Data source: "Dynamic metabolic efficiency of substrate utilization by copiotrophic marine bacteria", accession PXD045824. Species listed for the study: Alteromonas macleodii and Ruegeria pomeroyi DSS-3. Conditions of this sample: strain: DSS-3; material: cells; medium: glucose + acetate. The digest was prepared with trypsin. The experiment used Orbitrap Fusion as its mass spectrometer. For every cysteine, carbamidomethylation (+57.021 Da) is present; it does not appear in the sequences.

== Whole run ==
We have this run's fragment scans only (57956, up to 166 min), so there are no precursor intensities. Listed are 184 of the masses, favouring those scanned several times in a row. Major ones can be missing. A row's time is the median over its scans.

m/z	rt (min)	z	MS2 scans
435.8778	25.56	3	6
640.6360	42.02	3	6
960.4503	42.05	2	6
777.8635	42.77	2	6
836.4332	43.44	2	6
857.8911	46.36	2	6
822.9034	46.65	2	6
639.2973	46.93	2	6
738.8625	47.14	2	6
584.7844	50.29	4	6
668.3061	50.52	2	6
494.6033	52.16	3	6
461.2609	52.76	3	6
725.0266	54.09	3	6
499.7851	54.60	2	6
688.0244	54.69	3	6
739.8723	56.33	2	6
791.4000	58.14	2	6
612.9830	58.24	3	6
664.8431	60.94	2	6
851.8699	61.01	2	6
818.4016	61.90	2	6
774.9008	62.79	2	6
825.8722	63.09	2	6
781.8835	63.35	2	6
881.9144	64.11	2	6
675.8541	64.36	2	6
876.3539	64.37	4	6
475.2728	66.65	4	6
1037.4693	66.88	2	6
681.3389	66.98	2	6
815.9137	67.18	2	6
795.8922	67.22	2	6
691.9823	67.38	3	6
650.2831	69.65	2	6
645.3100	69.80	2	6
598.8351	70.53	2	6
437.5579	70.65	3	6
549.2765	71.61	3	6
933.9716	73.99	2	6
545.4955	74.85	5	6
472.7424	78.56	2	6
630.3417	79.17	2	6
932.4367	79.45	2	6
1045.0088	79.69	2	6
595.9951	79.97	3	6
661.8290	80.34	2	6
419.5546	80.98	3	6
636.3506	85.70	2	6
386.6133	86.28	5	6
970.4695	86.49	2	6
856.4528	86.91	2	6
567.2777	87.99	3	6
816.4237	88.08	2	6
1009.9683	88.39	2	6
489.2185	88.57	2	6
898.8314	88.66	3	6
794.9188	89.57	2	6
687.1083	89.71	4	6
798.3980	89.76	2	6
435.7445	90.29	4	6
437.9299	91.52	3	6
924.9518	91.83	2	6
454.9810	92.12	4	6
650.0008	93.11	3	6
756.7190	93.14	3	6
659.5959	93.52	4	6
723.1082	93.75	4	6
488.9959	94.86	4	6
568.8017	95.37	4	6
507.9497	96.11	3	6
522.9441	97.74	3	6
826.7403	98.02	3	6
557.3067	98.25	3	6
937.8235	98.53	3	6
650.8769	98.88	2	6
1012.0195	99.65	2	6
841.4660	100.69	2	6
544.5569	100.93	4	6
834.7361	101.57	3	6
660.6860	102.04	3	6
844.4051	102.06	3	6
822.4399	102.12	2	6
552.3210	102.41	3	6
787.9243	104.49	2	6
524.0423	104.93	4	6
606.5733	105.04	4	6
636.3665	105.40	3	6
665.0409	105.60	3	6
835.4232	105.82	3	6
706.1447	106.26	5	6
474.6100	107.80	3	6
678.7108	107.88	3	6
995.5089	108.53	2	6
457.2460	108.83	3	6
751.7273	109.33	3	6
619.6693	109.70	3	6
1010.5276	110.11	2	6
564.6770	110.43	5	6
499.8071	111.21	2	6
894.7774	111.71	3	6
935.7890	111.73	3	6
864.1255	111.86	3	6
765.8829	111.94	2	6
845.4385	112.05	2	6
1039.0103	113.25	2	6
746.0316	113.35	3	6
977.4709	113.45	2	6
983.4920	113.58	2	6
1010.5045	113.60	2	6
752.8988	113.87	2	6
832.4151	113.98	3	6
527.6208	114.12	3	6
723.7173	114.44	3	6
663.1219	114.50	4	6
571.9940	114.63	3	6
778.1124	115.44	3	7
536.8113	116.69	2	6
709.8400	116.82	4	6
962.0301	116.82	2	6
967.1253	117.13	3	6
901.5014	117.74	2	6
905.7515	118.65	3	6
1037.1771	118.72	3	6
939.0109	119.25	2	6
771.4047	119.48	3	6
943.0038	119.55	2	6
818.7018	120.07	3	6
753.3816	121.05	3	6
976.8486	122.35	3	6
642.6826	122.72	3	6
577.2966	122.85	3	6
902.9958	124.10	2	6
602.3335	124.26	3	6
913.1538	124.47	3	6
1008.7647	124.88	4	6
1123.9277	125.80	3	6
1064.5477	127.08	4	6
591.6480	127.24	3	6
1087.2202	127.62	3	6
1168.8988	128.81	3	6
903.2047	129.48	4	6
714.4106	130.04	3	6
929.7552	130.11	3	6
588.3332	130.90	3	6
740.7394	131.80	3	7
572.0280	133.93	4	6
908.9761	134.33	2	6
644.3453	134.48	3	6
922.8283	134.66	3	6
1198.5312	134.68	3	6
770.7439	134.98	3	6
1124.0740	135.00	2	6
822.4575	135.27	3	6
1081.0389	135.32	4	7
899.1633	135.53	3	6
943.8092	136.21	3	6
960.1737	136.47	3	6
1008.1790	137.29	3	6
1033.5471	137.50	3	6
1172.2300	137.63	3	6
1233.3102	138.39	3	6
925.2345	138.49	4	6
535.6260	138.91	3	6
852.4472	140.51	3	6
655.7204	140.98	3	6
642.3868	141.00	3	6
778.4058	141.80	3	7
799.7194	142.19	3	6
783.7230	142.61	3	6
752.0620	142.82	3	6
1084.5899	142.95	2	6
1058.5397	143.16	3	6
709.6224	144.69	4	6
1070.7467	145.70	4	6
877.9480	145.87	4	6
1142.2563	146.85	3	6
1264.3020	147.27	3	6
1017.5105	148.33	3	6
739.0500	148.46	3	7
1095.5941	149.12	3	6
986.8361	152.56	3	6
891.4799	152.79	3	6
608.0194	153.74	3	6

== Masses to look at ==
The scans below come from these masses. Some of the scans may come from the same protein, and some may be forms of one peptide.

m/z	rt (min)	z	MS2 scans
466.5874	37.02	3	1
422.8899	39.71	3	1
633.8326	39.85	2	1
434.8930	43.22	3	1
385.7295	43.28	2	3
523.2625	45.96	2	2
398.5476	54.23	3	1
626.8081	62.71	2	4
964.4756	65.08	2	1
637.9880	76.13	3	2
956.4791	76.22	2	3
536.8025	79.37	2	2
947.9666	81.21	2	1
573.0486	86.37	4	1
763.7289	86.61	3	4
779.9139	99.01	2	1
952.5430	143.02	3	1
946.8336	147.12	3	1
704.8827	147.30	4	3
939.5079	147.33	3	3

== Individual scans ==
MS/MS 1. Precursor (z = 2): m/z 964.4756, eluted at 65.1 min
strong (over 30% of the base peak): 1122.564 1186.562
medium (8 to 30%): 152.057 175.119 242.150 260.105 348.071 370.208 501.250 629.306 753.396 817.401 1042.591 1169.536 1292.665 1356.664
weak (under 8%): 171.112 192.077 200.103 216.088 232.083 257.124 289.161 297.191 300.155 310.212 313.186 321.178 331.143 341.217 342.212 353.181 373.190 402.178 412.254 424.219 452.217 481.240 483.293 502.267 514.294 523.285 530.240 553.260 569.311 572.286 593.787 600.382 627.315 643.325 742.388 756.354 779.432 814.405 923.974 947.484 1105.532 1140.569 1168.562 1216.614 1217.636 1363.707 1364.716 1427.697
Assignment: VAAMQAGIPNGTPAM[+15.9949]NVNR
Conf.: 99%
Peak assignments: {"b2+": 171.112, "y1+": 175.119, "b3+": 242.150, "internal QAG": 257.124, "y2+": 289.161, "internal AMQ": 331.143, "internal QAGI": 370.208, "b4+": 373.190, "internal AAMQ": 402.178, "b5+": 501.250, "y4+": 502.267, "b6+": 572.286, "y11++": 593.787, "b7+": 629.306, "b8+": 742.388, "y7-CH4SO+": 753.396, "y7+": 817.401, "y11-CH4SO+": 1122.564, "y11-H2O+": 1168.562, "y11-NH3+": 1169.536, "y11+": 1186.562, "y13-CH4SO+": 1292.665, "y13+": 1356.664, "y14-CH4SO+": 1363.707, "y14-CH4SO+ isotope": 1364.716, "y14+": 1427.697}

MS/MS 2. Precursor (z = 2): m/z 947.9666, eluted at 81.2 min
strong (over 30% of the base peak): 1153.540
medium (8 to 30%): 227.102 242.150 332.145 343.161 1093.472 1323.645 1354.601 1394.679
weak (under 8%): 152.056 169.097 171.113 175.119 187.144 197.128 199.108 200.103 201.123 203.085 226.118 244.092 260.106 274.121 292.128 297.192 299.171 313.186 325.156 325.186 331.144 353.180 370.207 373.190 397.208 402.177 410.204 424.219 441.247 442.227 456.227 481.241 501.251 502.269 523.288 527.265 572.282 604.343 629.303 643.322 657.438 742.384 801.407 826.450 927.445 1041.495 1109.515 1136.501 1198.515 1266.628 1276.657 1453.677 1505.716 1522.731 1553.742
Against scan 1, this peptide measures about 33.02 Da lighter. The peaks in common include that scan's b3+, b4+, b5+, b6+, b7+, b8+, y1+ and y4+. Moved by the same mass: that scan's y11+ to 1153.540, y13+ to 1323.645, y14+ to 1394.679.
Assignment: VAAMQAGIPN[-17.0265]GTPAMNVNR
Conf.: 70%
Lower-ranked matches: another sequence or form (prob. 30%)
Peak assignments: {"internal PA": 169.097, "b2+": 171.113, "y1+": 175.119, "internal TP": 199.108, "internal QA": 200.103, "internal AM": 203.085, "b3+": 242.150, "internal MQ": 260.106, "internal AAM": 274.121, "internal AMQ": 331.144, "internal QAGI": 370.207, "b4+": 373.190, "internal AAMQ": 402.177, "b5+": 501.251, "y4+": 502.269, "b6+": 572.282, "b7+": 629.303, "b8+": 742.384, "y7+": 801.407, "y11-NH3+": 1136.501, "y11+": 1153.540, "y12+": 1266.628, "y13+": 1323.645, "y14+": 1394.679, "y15-NH3+": 1505.716, "y15+": 1522.731}

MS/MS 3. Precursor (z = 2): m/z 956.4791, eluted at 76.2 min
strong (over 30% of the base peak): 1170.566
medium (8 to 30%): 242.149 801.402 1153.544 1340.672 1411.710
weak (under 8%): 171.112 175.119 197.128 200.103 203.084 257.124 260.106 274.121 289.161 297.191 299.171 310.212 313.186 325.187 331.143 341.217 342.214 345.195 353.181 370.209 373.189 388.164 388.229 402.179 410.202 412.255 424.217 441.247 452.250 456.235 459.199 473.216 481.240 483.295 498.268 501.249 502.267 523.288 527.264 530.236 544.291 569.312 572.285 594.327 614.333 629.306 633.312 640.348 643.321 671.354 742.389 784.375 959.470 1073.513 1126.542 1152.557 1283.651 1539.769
Compared with scan 1, this peptide measures about 15.99 Da lighter. Recurring here: scan 1's b4+, b5+, b6+, b7+, b8+, y1+, y2+ and y4+. Shifted by that mass: that scan's y7+ to 801.402, y11+ to 1170.566, y13+ to 1340.672, y14+ to 1411.710.
Assignment: VAAMQAGIPNGTPAMNVNR
Conf.: 99%
Peak assignments: {"b2+": 171.112, "y1+": 175.119, "internal QA": 200.103, "internal AM": 203.084, "b3+": 242.149, "internal QAG": 257.124, "internal MQ": 260.106, "internal AAM": 274.121, "y2+": 289.161, "internal IPN": 325.187, "internal AMQ": 331.143, "a4+": 345.195, "internal QAGI": 370.209, "b4+": 373.189, "internal MQAG": 388.164, "y3+": 388.229, "internal AAMQ": 402.179, "internal MNVN": 459.199, "b5+": 501.249, "y4+": 502.267, "a6+": 544.291, "b6+": 572.285, "b7+": 629.306, "y5+": 633.312, "b8+": 742.389, "y7-NH3+": 784.375, "y7+": 801.402, "y9+": 959.470, "y10+": 1073.513, "y11-H2O+": 1152.557, "y11-NH3+": 1153.544, "y11+": 1170.566, "y12+": 1283.651, "y13+": 1340.672, "y14+": 1411.710, "y15+": 1539.769}

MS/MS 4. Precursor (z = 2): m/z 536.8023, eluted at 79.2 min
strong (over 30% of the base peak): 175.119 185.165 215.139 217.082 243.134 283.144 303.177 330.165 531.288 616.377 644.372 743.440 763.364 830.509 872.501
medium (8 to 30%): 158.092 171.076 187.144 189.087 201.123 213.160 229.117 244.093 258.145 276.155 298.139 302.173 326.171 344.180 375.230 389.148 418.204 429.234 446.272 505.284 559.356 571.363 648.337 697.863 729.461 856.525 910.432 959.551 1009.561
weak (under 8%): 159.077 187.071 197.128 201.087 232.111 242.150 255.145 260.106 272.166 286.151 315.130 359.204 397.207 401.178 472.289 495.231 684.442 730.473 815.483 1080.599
Assignment: TDIVILDGAR
Conf.: 99%
Peak assignments: {"y1-NH3+": 158.092, "y1+": 175.119, "a2+": 189.087, "internal DI-CO": 201.123, "b2+": 217.082, "internal DI": 229.117, "internal DGA": 244.093, "y3-NH3+": 286.151, "a3+": 302.173, "y3+": 303.177, "b3+": 330.165, "y4-NH3+": 401.178, "y4+": 418.204, "b4+": 429.234, "y5+": 531.288, "y6+": 644.372, "y7+": 743.440, "y8+": 856.525}
Apparently also in the isolation window: VLGGEAAHGMIVLSPR/3 at m/z 536.30, with b2+ 213.160, y3+ 359.204, y4+ 472.289, y6+ 684.442, y7+ 815.483, y8+ 872.501, y9+ 1009.561, y10+ 1080.599

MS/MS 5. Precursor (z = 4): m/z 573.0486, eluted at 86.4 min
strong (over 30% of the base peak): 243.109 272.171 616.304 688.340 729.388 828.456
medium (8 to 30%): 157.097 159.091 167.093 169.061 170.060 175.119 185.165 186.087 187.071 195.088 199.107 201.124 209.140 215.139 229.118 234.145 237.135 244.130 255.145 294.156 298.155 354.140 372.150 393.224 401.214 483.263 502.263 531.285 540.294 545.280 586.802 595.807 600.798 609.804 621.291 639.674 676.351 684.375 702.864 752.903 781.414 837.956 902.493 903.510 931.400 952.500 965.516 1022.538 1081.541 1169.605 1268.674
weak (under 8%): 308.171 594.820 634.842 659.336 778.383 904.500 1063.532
Assignment: SGVEGGQIGHVVFGHVINTEPR
Conf.: 99%
Peak assignments: {"internal GV": 157.097, "internal GH-CO": 167.093, "internal EG-H2O": 169.061, "y1+": 175.119, "internal GQ": 186.087, "internal EG": 187.071, "internal GH": 195.088, "internal VE-CO": 201.124, "internal HV-CO": 209.140, "internal VE": 229.118, "internal HV": 237.135, "internal GGQ": 243.109, "b3+": 244.130, "y2-NH3+": 255.145, "y2+": 272.171, "internal GHV": 294.156, "internal IGH": 308.171, "internal EGGQ": 372.150, "internal GHVV": 393.224, "y3+": 401.214, "y8++": 483.263, "y4+": 502.263, "y5+": 616.304, "y11++": 634.842, "y18+++": 639.674, "y12++": 684.375, "y6+": 729.388, "y13++": 752.903, "y14++": 781.414, "y7+": 828.456, "y15++": 837.956, "y8+": 965.516, "y9+": 1022.538, "y10+": 1169.605, "y11+": 1268.674}

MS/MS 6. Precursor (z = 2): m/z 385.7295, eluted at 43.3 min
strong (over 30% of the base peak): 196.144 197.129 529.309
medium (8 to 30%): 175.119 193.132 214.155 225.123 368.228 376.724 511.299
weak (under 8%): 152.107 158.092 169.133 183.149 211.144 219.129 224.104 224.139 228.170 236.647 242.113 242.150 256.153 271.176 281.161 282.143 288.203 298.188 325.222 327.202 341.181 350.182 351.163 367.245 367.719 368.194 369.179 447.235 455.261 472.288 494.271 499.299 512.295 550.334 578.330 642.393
Assignment: QIGSPIR
Conf.: 99%
Peak assignments: {"y1-NH3+": 158.092, "y1+": 175.119, "internal PI-CO": 183.149, "internal PI": 211.144, "a2+": 214.155, "internal GSP-H2O": 224.104, "b2-H2O+": 224.139, "b2-NH3+": 225.123, "y4++": 236.647, "internal GSP": 242.113, "b2+": 242.150, "y5-H2O++": 256.153, "a3+": 271.176, "b3-H2O+": 281.161, "b3-NH3+": 282.143, "y2+": 288.203, "y3-H2O+": 367.245, "b4-H2O+": 368.194, "y3-NH3+": 368.228, "b4-NH3+": 369.179, "prec-H2O++": 376.724, "y4-NH3+": 455.261, "y4+": 472.288, "y5-H2O+": 511.299, "y5+": 529.309, "b6-H2O+": 578.330, "y6+": 642.393}

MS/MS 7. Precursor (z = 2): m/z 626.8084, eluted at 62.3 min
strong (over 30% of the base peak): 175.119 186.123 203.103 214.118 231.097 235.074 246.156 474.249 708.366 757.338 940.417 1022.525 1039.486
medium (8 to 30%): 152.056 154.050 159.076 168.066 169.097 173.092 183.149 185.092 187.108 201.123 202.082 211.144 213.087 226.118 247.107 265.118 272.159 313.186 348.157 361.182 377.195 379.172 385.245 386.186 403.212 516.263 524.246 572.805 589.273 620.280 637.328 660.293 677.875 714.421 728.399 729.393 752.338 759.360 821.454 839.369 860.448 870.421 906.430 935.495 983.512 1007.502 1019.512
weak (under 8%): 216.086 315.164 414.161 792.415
Assignment: TESNIALYDAR
Conf.: 90%
Peak assignments: {"y1+": 175.119, "a2+": 203.103, "b2-H2O+": 213.087, "b2+": 231.097, "y2+": 246.156, "internal SNI": 315.164, "y3+": 361.182, "b4-H2O+": 414.161, "y4+": 524.246, "y5+": 637.328, "y6+": 708.366, "y7+": 821.454, "y8+": 935.495, "y9+": 1022.525}

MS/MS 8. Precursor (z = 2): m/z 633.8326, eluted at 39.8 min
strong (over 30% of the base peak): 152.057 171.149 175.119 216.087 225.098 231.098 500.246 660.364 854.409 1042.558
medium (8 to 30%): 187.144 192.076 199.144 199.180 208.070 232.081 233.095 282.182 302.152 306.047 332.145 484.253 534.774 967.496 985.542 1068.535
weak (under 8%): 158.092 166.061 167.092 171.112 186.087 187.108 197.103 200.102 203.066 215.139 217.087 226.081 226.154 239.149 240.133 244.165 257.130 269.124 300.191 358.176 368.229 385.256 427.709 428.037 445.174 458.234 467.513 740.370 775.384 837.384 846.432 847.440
Assignment: SHGSTQNGIPLR
Conf.: 90%
Peak assignments: {"y1-NH3+": 158.092, "y1+": 175.119, "a2+": 197.103, "b2+": 225.098, "y3-NH3+": 368.229, "y3+": 385.256, "y9+": 985.542, "y10+": 1042.558}

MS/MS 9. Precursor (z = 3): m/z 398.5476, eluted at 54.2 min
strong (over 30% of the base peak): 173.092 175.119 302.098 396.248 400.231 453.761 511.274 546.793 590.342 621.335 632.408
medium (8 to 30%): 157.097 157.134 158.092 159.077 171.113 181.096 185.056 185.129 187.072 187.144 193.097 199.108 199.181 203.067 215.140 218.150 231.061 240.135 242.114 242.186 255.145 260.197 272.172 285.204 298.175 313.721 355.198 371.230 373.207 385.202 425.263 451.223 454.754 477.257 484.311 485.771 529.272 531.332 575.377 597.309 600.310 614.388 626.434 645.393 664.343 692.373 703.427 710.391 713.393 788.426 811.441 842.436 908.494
Assignment: VGEPTLGDHLR
Conf.: 98%
Peak assignments: {"b2+": 157.097, "y1-NH3+": 158.092, "y1+": 175.119, "y3+": 425.263, "y8++": 454.754, "y5+": 597.309, "y6+": 710.391, "y7+": 811.441, "y8+": 908.494}

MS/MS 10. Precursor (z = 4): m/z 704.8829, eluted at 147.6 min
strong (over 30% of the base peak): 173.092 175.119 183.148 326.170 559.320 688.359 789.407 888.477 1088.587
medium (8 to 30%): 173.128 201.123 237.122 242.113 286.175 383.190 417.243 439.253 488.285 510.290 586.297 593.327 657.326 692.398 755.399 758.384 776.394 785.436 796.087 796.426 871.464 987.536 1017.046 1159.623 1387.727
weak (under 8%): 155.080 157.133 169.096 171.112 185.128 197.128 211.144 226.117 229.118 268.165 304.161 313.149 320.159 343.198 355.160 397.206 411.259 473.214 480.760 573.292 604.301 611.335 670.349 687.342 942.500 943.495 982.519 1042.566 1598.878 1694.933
Assignment: TAIGTFGGALASTAPIDLATVVTEAALER
Conf.: 99%
Peak assignments: {"b2-H2O+": 155.080, "internal AI-CO": 157.133, "internal AP": 169.096, "internal IG": 171.112, "b2+": 173.092, "internal TV-CO": 173.128, "y1+": 175.119, "internal PI-CO": 183.148, "internal AI": 185.128, "internal TV": 201.123, "internal PI": 211.144, "internal ID": 229.118, "b3-H2O+": 268.165, "b3+": 286.175, "y2+": 304.161, "internal PID": 326.170, "b4+": 343.198, "internal APID": 397.206, "y3+": 417.243, "internal PIDL": 439.253, "y4+": 488.285, "internal PIDLA": 510.290, "y5+": 559.320, "b6-H2O+": 573.292, "internal PIDLAT": 611.335, "y6-H2O+": 670.349, "b8-H2O+": 687.342, "y6+": 688.359, "b9-H2O+": 758.384, "b9+": 776.394, "y7+": 789.407, "b10-H2O+": 871.464, "y8+": 888.477, "b11-H2O+": 942.500, "y9+": 987.536, "y10+": 1088.587, "y11+": 1159.623, "y13+": 1387.727}

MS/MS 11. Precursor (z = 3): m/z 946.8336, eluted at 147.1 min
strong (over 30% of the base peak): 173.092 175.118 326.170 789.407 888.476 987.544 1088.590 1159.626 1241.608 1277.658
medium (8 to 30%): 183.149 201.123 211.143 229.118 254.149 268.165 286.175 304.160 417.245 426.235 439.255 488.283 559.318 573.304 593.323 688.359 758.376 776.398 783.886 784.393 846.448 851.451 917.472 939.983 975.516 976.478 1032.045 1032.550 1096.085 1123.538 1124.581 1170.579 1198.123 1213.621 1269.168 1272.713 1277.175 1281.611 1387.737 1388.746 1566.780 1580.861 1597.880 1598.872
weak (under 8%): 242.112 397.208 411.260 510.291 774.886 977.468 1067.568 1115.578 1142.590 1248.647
Assignment: no reliable match

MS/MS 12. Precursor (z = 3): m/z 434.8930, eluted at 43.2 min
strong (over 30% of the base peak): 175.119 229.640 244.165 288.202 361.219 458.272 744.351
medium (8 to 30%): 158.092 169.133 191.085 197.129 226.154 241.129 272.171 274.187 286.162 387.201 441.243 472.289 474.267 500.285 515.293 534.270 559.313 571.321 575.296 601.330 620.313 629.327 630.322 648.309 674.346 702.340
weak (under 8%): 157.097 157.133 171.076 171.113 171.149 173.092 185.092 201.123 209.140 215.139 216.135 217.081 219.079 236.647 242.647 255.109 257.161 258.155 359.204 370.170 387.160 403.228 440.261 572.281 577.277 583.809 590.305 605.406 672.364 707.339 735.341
Assignment: TRELEDTPSVR
Conf.: 99%
Peak assignments: {"internal PS-CO": 157.097, "y1-NH3+": 158.092, "y1+": 175.119, "internal PS": 185.092, "internal DT": 217.081, "y4++": 229.640, "b2-NH3+": 241.129, "y2-NH3+": 257.161, "b2+": 258.155, "y2+": 274.187, "a3+": 359.204, "y3+": 361.219, "b3-NH3+": 370.170, "b3+": 387.201, "y4-H2O+": 440.261, "y4-NH3+": 441.243, "y4+": 458.272, "a4+": 472.289, "b4+": 500.285, "y5+": 559.313, "a5+": 601.330, "b5+": 629.327, "y6+": 674.346, "b6+": 744.351}

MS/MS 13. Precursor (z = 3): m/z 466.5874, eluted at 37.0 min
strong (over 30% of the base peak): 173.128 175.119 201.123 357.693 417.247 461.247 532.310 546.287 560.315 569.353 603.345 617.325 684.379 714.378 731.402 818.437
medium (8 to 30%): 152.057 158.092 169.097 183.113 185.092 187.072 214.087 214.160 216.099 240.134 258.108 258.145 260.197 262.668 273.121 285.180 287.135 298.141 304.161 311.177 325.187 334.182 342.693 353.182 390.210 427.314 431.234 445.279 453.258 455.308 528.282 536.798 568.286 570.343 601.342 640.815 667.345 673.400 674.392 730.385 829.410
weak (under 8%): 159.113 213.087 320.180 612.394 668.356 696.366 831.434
Assignment: RKAVNDPAELER
Conf.: 99%
Peak assignments: {"y1-NH3+": 158.092, "internal PA": 169.097, "y1+": 175.119, "internal DP-CO": 185.092, "internal DP": 213.087, "b5++": 285.180, "y2-NH3+": 287.135, "internal PAE": 298.141, "y2+": 304.161, "b6-NH3++": 334.182, "b6++": 342.693, "y6++": 357.693, "y3+": 417.247, "a4+": 427.314, "b4+": 455.308, "y4-H2O+": 528.282, "y4+": 546.287, "b5+": 569.353, "y5+": 617.325, "b6+": 684.379, "y6-H2O+": 696.366, "y6+": 714.378, "y7+": 829.410}
Apparently also in the isolation window: LSGAASGQLK/2 at m/z 466.26, with b2+ 201.123, b3+ 258.145, y2+ 260.197, y4+ 445.279, y5+ 532.310, y6+ 603.345, y8+ 731.402, y9+ 818.437

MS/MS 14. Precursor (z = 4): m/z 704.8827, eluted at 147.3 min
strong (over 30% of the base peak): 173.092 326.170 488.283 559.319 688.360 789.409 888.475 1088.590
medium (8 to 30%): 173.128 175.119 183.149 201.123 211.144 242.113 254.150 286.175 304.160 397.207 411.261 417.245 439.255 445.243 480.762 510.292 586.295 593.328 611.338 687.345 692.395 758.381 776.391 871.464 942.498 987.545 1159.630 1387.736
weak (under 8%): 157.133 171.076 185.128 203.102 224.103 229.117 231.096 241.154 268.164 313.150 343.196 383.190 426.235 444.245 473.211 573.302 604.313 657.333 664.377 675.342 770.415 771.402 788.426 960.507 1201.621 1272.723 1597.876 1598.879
Same precursor as scan 10 and at about the same time. Recurring here: scan 10's y5+, y6+, y7+, y8+, y9+, y10+, y11+ and y13+.
Assignment: TAIGTFGGALASTAPIDLATVVTEAALER
Conf.: 99%
Peak assignments: {"internal AI-CO": 157.133, "b2+": 173.092, "internal TV-CO": 173.128, "y1+": 175.119, "internal PI-CO": 183.149, "internal AI": 185.128, "internal TV": 201.123, "internal TE-CO": 203.102, "internal PI": 211.144, "internal ID": 229.117, "internal TE": 231.096, "b3-H2O+": 268.164, "b3+": 286.175, "y2+": 304.160, "internal PID": 326.170, "b4+": 343.196, "internal APID": 397.207, "y3+": 417.245, "b5-H2O+": 426.235, "internal PIDL": 439.255, "b5+": 444.245, "y4+": 488.283, "internal PIDLA": 510.292, "y5+": 559.319, "b6-H2O+": 573.302, "internal PIDLAT": 611.338, "b8-H2O+": 687.345, "y6+": 688.360, "b9-H2O+": 758.381, "y7-H2O+": 771.402, "b9+": 776.391, "y7+": 789.409, "b10-H2O+": 871.464, "y8+": 888.475, "b11-H2O+": 942.498, "b11+": 960.507, "y9+": 987.545, "y10+": 1088.590, "y11+": 1159.630, "b14-H2O+": 1201.621, "y12+": 1272.723, "y13+": 1387.736, "y15+": 1597.876, "y15+ isotope": 1598.879}

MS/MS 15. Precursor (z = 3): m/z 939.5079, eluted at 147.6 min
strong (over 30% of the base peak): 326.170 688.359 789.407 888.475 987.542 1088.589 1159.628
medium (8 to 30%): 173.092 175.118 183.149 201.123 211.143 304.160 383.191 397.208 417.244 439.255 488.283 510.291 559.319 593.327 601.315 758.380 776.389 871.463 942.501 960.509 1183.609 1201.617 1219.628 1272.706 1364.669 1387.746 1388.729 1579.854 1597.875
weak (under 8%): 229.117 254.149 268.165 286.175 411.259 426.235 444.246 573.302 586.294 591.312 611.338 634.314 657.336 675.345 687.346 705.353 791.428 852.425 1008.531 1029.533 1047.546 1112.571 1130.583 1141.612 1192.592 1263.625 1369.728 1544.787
The same neutral mass as scan 14, at another charge and at about the same time. Recurring here: scan 14's y7+, y8+, y9+, y10+, y11+, y12+, y13+ and y15+.
Assignment: TAIGTFGGALASTAPIDLATVVTEAALER
Conf.: 99%
Peak assignments: {"b2+": 173.092, "y1+": 175.118, "internal PI-CO": 183.149, "internal TV": 201.123, "internal PI": 211.143, "internal ID": 229.117, "b3-H2O+": 268.165, "b3+": 286.175, "y2+": 304.160, "internal PID": 326.170, "internal APID": 397.208, "y3+": 417.244, "b5-H2O+": 426.235, "internal PIDL": 439.255, "b5+": 444.246, "y4+": 488.283, "internal PIDLA": 510.291, "y5+": 559.319, "b6-H2O+": 573.302, "b6+": 591.312, "internal PIDLAT": 611.338, "b8-H2O+": 687.346, "y6+": 688.359, "b8+": 705.353, "b9-H2O+": 758.380, "b9+": 776.389, "y7+": 789.407, "b10-H2O+": 871.463, "y8+": 888.475, "b11-H2O+": 942.501, "b11+": 960.509, "y9+": 987.542, "b12-H2O+": 1029.533, "b12+": 1047.546, "y10+": 1088.589, "b13-H2O+": 1130.583, "y11-H2O+": 1141.612, "y11+": 1159.628, "b14-H2O+": 1201.617, "b14+": 1219.628, "y12+": 1272.706, "y13-H2O+": 1369.728, "y13+": 1387.746, "b17+": 1544.787, "y15-H2O+": 1579.854, "y15+": 1597.875}

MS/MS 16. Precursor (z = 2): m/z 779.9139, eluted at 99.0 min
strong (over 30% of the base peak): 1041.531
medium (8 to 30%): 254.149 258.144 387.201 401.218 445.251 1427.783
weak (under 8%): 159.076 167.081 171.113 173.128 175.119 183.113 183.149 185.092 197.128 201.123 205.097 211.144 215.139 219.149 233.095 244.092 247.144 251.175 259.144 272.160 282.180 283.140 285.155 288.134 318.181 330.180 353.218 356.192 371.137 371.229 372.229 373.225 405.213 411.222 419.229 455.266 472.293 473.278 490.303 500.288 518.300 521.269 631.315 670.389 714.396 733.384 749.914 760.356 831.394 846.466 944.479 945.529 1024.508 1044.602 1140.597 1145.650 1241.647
Assignment: FGLTVPLAEADQAAR
Conf.: 99%
Peak assignments: {"internal GL": 171.113, "internal TV-CO": 173.128, "y1+": 175.119, "internal TV-H2O": 183.113, "internal PL-CO": 183.149, "internal VP": 197.128, "internal TV": 201.123, "b2+": 205.097, "internal PL": 211.144, "internal LT": 215.139, "internal DQ": 244.092, "internal GLT-H2O": 254.149, "internal GLT": 272.160, "internal PLA": 282.180, "b3+": 318.181, "internal GLTV": 371.229, "b4-H2O+": 401.218, "internal PLAE": 411.222, "b4+": 419.229, "y4+": 445.251, "a5+": 490.303, "b5-H2O+": 500.288, "b5+": 518.300, "y10++": 521.269, "y6+": 631.315, "y7+": 760.356, "y8+": 831.394, "y9+": 944.479, "y10-NH3+": 1024.508, "y10+": 1041.531, "y11+": 1140.597, "y12+": 1241.647}

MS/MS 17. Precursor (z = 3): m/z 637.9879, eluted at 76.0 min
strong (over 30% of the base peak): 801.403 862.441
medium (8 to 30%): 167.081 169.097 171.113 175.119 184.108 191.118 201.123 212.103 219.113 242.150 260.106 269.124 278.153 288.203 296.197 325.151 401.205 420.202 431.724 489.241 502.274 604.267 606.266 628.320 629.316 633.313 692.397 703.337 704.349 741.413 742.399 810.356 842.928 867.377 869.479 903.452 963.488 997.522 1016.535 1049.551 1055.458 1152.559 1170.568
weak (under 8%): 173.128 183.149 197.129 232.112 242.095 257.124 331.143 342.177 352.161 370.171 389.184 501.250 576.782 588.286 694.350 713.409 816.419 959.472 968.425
The same neutral mass as scan 3, at another charge and at about the same time. Recurring here: that scan's b3+, b5+, y1+, y4+, y5+, y7+, y9+ and y11+.
Assignment: VAAMQAGIPNGTPAMNVNR
Conf.: 99%
Peak assignments: {"b2+": 171.113, "y1+": 175.119, "b3+": 242.150, "internal QAG": 257.124, "internal PNG": 269.124, "internal AMQ": 331.143, "internal PNGT": 370.171, "y7++": 401.205, "b5+": 501.250, "y4+": 502.274, "y11-H2O++": 576.782, "y5+": 633.313, "y6+": 704.349, "y7+": 801.403, "y9+": 959.472, "y11-H2O+": 1152.559, "y11+": 1170.568}
Apparently also in the isolation window: AFSTGGFADMNR/2 at m/z 637.28, with b2+ 219.113, y3+ 420.202, y5+ 606.266, y7+ 810.356, y8+ 867.377, y9+ 968.425, y10+ 1055.458

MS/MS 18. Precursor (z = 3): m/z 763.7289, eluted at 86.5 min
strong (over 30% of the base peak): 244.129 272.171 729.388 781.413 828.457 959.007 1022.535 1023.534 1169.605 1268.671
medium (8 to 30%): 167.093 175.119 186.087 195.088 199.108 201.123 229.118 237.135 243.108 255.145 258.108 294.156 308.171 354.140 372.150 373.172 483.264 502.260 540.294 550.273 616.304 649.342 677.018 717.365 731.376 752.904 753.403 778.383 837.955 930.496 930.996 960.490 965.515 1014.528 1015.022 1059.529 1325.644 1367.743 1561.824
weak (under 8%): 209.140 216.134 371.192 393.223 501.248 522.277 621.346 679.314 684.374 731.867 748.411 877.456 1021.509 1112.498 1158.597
The same neutral mass as scan 5, at another charge and at about the same time. The peaks in common include that scan's y8++, y9+, y10+, y11+, y12++, y13++, y14++ and y15++.
Assignment: SGVEGGQIGHVVFGHVINTEPR
Conf.: 99%
Peak assignments: {"internal GH-CO": 167.093, "y1+": 175.119, "internal GQ": 186.087, "internal GH": 195.088, "internal VE-CO": 201.123, "internal HV-CO": 209.140, "a3+": 216.134, "internal VE": 229.118, "internal HV": 237.135, "internal GGQ": 243.108, "b3+": 244.129, "y2-NH3+": 255.145, "y2+": 272.171, "internal GHV": 294.156, "internal IGH": 308.171, "internal EGGQ": 372.150, "b4+": 373.172, "internal GHVV": 393.223, "y8++": 483.264, "y4+": 502.260, "y5+": 616.304, "y12++": 684.374, "y6+": 729.388, "y13++": 752.904, "y13++ isotope": 753.403, "y14++": 781.413, "y7+": 828.457, "y15++": 837.955, "y17++": 930.496, "y17++ isotope": 930.996, "y18++": 959.007, "y8+": 965.515, "y19-H2O++": 1014.528, "y19-NH3++": 1015.022, "b11+": 1021.509, "y9+": 1022.535, "y19++": 1023.534, "y10+": 1169.605, "y11+": 1268.671, "y12+": 1367.743, "y14+": 1561.824}

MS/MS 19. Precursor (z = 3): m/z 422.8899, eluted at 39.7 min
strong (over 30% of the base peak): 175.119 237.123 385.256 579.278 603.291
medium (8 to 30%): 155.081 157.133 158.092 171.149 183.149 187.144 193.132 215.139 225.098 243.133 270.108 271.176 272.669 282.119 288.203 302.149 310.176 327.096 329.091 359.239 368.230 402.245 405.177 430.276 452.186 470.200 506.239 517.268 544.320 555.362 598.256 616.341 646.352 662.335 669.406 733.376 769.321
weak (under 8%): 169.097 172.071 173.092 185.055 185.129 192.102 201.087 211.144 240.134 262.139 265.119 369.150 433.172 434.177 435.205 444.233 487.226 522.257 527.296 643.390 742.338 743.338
Same neutral mass as scan 8, in a different charge state and at about the same time. The peaks in common include scan 8's b2+, y1+ and y3+.
Assignment: SHGSTQNGIPLR
Conf.: 99%
Peak assignments: {"y1-NH3+": 158.092, "y1+": 175.119, "y3++": 193.132, "b2+": 225.098, "y2-NH3+": 271.176, "b3+": 282.119, "y2+": 288.203, "y3-NH3+": 368.230, "b4+": 369.150, "y3+": 385.256, "b5-H2O+": 452.186, "b5+": 470.200, "y5+": 555.362, "b6+": 598.256, "y6+": 669.406, "b8+": 769.321}
Apparently also in the isolation window: EAVNAAIR/2 at m/z 422.24, with b2+ 201.087, y3+ 359.239, y4+ 430.276, y5+ 544.320, y6+ 643.390

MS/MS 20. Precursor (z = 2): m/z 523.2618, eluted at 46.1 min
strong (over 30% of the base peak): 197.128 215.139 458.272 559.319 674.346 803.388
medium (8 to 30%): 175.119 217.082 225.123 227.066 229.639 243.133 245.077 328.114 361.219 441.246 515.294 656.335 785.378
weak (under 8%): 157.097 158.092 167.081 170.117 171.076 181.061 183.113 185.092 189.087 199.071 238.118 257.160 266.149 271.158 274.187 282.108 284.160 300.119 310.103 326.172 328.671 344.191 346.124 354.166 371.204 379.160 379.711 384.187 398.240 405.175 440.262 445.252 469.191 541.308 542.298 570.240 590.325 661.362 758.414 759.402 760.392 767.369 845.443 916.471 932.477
Relative to scan 12, this peptide measures about 257.15 Da lighter. The peaks in common include scan 12's y1+, y2+, y3+, y4+, y4++, y5+ and y6+. Shifted by that mass: scan 12's b4+ to 243.133 (b2+ here).
Assignment: ELEDTPSVR
Conf.: 99%
Peak assignments: {"internal PS-CO": 157.097, "y1-NH3+": 158.092, "internal PS-H2O": 167.081, "y1+": 175.119, "internal PS": 185.092, "internal DT-CO": 189.087, "internal DT-H2O": 199.071, "a2+": 215.139, "internal DT": 217.082, "b2-H2O+": 225.123, "internal ED-H2O": 227.066, "y4++": 229.639, "b2+": 243.133, "internal ED": 245.077, "y2-NH3+": 257.160, "internal PSV-H2O": 266.149, "y5-H2O++": 271.158, "y2+": 274.187, "internal PSV": 284.160, "internal EDT-H2O": 328.114, "y6-H2O++": 328.671, "y3-NH3+": 344.191, "internal EDT": 346.124, "b3-H2O+": 354.166, "y3+": 361.219, "y4-H2O+": 440.262, "y4-NH3+": 441.246, "y4+": 458.272, "b4-H2O+": 469.191, "y5-H2O+": 541.308, "y5-NH3+": 542.298, "y5+": 559.319, "b5-H2O+": 570.240, "y6-H2O+": 656.335, "y6+": 674.346, "y7-H2O+": 785.378, "y7+": 803.388, "y8+": 916.471}

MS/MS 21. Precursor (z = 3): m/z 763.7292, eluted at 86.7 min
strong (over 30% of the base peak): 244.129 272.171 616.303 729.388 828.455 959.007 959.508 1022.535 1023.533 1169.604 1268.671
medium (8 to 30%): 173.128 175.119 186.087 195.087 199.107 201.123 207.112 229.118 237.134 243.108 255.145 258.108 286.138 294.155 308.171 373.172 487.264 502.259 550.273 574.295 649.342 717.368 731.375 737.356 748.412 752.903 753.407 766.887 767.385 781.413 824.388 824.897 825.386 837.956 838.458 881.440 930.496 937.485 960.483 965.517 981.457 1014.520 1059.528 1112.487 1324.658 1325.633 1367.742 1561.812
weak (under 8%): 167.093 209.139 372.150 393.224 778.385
The same neutral mass as scan 5, at another charge and at about the same time. Recurring here: that scan's y7+, y8+, y9+, y10+, y11+, y13++, y14++ and y15++.
Assignment: SGVEGGQIGHVVFGHVINTEPR
Conf.: 99%
Peak assignments: {"internal GH-CO": 167.093, "y1+": 175.119, "internal GQ": 186.087, "internal GH": 195.087, "internal VE-CO": 201.123, "internal HV-CO": 209.139, "internal VE": 229.118, "internal HV": 237.134, "internal GGQ": 243.108, "b3+": 244.129, "y2-NH3+": 255.145, "y2+": 272.171, "internal GVE": 286.138, "internal GHV": 294.155, "internal IGH": 308.171, "internal EGGQ": 372.150, "b4+": 373.172, "internal GHVV": 393.224, "y4+": 502.259, "y5+": 616.303, "y6+": 729.388, "y13++": 752.903, "y13++ isotope": 753.407, "y14++": 781.413, "y7+": 828.455, "y15++": 837.956, "y15++ isotope": 838.458, "y17++": 930.496, "y18++": 959.007, "y18++ isotope": 959.508, "y8+": 965.517, "y19-H2O++": 1014.520, "y9+": 1022.535, "y19++": 1023.533, "y10+": 1169.604, "y11+": 1268.671, "b14+": 1324.658, "y12+": 1367.742, "y14+": 1561.812}

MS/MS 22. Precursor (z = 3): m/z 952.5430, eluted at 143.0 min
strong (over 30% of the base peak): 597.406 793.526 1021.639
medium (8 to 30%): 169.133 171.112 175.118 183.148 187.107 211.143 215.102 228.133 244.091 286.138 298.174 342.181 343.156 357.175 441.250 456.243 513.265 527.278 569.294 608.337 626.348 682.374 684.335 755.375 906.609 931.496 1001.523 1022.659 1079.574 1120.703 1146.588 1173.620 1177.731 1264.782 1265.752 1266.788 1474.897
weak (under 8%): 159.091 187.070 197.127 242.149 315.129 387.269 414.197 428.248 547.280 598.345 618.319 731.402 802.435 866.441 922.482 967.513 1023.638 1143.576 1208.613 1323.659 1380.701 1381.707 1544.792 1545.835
Assignment: no peptide assigned

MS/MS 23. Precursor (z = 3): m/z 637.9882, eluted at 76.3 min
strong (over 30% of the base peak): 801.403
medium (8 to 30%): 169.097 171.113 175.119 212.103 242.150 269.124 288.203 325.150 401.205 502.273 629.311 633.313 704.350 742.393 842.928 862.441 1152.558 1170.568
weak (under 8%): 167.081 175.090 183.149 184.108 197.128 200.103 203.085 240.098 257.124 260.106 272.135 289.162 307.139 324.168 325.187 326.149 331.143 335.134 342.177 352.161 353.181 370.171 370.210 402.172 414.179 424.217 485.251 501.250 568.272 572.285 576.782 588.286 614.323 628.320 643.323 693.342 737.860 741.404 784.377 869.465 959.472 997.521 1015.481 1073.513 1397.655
The same neutral mass as scan 3, in a different charge state and at about the same time. Recurring here: that scan's y1+, y2+, y4+, y5+, y7+, y9+, y10+ and y11+.
Assignment: VAAMQAGIPNGTPAMNVNR
Conf.: 98%
Peak assignments: {"internal PA": 169.097, "b2+": 171.113, "internal AM-CO": 175.090, "y1+": 175.119, "internal PN-CO": 184.108, "internal QA": 200.103, "internal AM": 203.085, "internal PN": 212.103, "b3+": 242.150, "internal QAG": 257.124, "internal MQ": 260.106, "internal PNG": 269.124, "y2-NH3+": 272.135, "y2+": 289.162, "internal IPN": 325.187, "internal AMQ": 331.143, "internal PNGT": 370.171, "internal QAGI": 370.210, "y7++": 401.205, "internal PAMN": 414.179, "y4-NH3+": 485.251, "b5+": 501.250, "y4+": 502.273, "b6+": 572.285, "y11-H2O++": 576.782, "b7+": 629.311, "y5+": 633.313, "y6+": 704.350, "b8+": 742.393, "y7-NH3+": 784.377, "y7+": 801.403, "y9+": 959.472, "y10+": 1073.513, "y11-H2O+": 1152.558, "y11+": 1170.568}

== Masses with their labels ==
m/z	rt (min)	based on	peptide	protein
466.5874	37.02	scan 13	RKAVNDPAELER	Haem-binding uptake Tiki superfamily ChaN domain-containing protein (Q5LWD5)
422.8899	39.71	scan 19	SHGSTQNGIPLR	Sulfatase family protein (Q5LLA5)
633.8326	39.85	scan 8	SHGSTQNGIPLR	Sulfatase family protein (Q5LLA5)
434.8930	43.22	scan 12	TRELEDTPSVR	rpmD
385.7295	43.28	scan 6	QIGSPIR	rpmD
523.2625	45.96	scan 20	ELEDTPSVR	rpmD
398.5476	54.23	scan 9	VGEPTLGDHLR	Sulfatase family protein (Q5LLA5)
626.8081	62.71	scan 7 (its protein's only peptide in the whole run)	TESNIALYDAR	Surface lipoprotein assembly modifier C-terminal domain-containing protein (Q5LTY9) (rests on one peptide)
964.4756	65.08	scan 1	VAAMQAGIPNGTPAM[+15.9949]NVNR	bktB
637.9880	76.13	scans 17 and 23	VAAMQAGIPNGTPAMNVNR	bktB
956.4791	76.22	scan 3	VAAMQAGIPNGTPAMNVNR	bktB
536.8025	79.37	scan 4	TDIVILDGAR	bktB
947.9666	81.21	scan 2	VAAMQAGIPN[-17.0265]GTPAMNVNR (uncertain)	bktB, if the peptide is right
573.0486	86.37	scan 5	SGVEGGQIGHVVFGHVINTEPR	bktB
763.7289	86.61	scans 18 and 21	SGVEGGQIGHVVFGHVINTEPR	bktB
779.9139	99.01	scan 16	FGLTVPLAEADQAAR	Haem-binding uptake Tiki superfamily ChaN domain-containing protein (Q5LWD5)
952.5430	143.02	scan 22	no label	-
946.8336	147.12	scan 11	no label	-
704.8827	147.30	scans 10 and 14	TAIGTFGGALASTAPIDLATVVTEAALER	bktB
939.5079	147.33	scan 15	TAIGTFGGALASTAPIDLATVVTEAALER	bktB

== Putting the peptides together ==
- Scans 1, 3, 4, 5, 10, 14, 15, 17, 18, 21 and 23: 4 peptides of Beta-ketothiolase (bktB, Q5LWU3). These scans cover residues 2-62 and 69-87 of its 391 residues. Scan 2 may belong here too.
- Scans 6, 12 and 20: 3 peptides of Large ribosomal subunit protein uL30 (rpmD, Q5LW40). These scans cover residues 9-15 and 35-45 of its 62 residues.
- Scans 8, 9 and 19: 2 peptides of Sulfatase family protein (SPOA0121, Q5LLA5). These scans cover residues 68-90 of its 552 residues.
- Scans 13 and 16: 2 peptides of Haem-binding uptake Tiki superfamily ChaN domain-containing protein (SPO0407, Q5LWD5). These scans cover residues 84-95 and 150-164 of its 274 residues.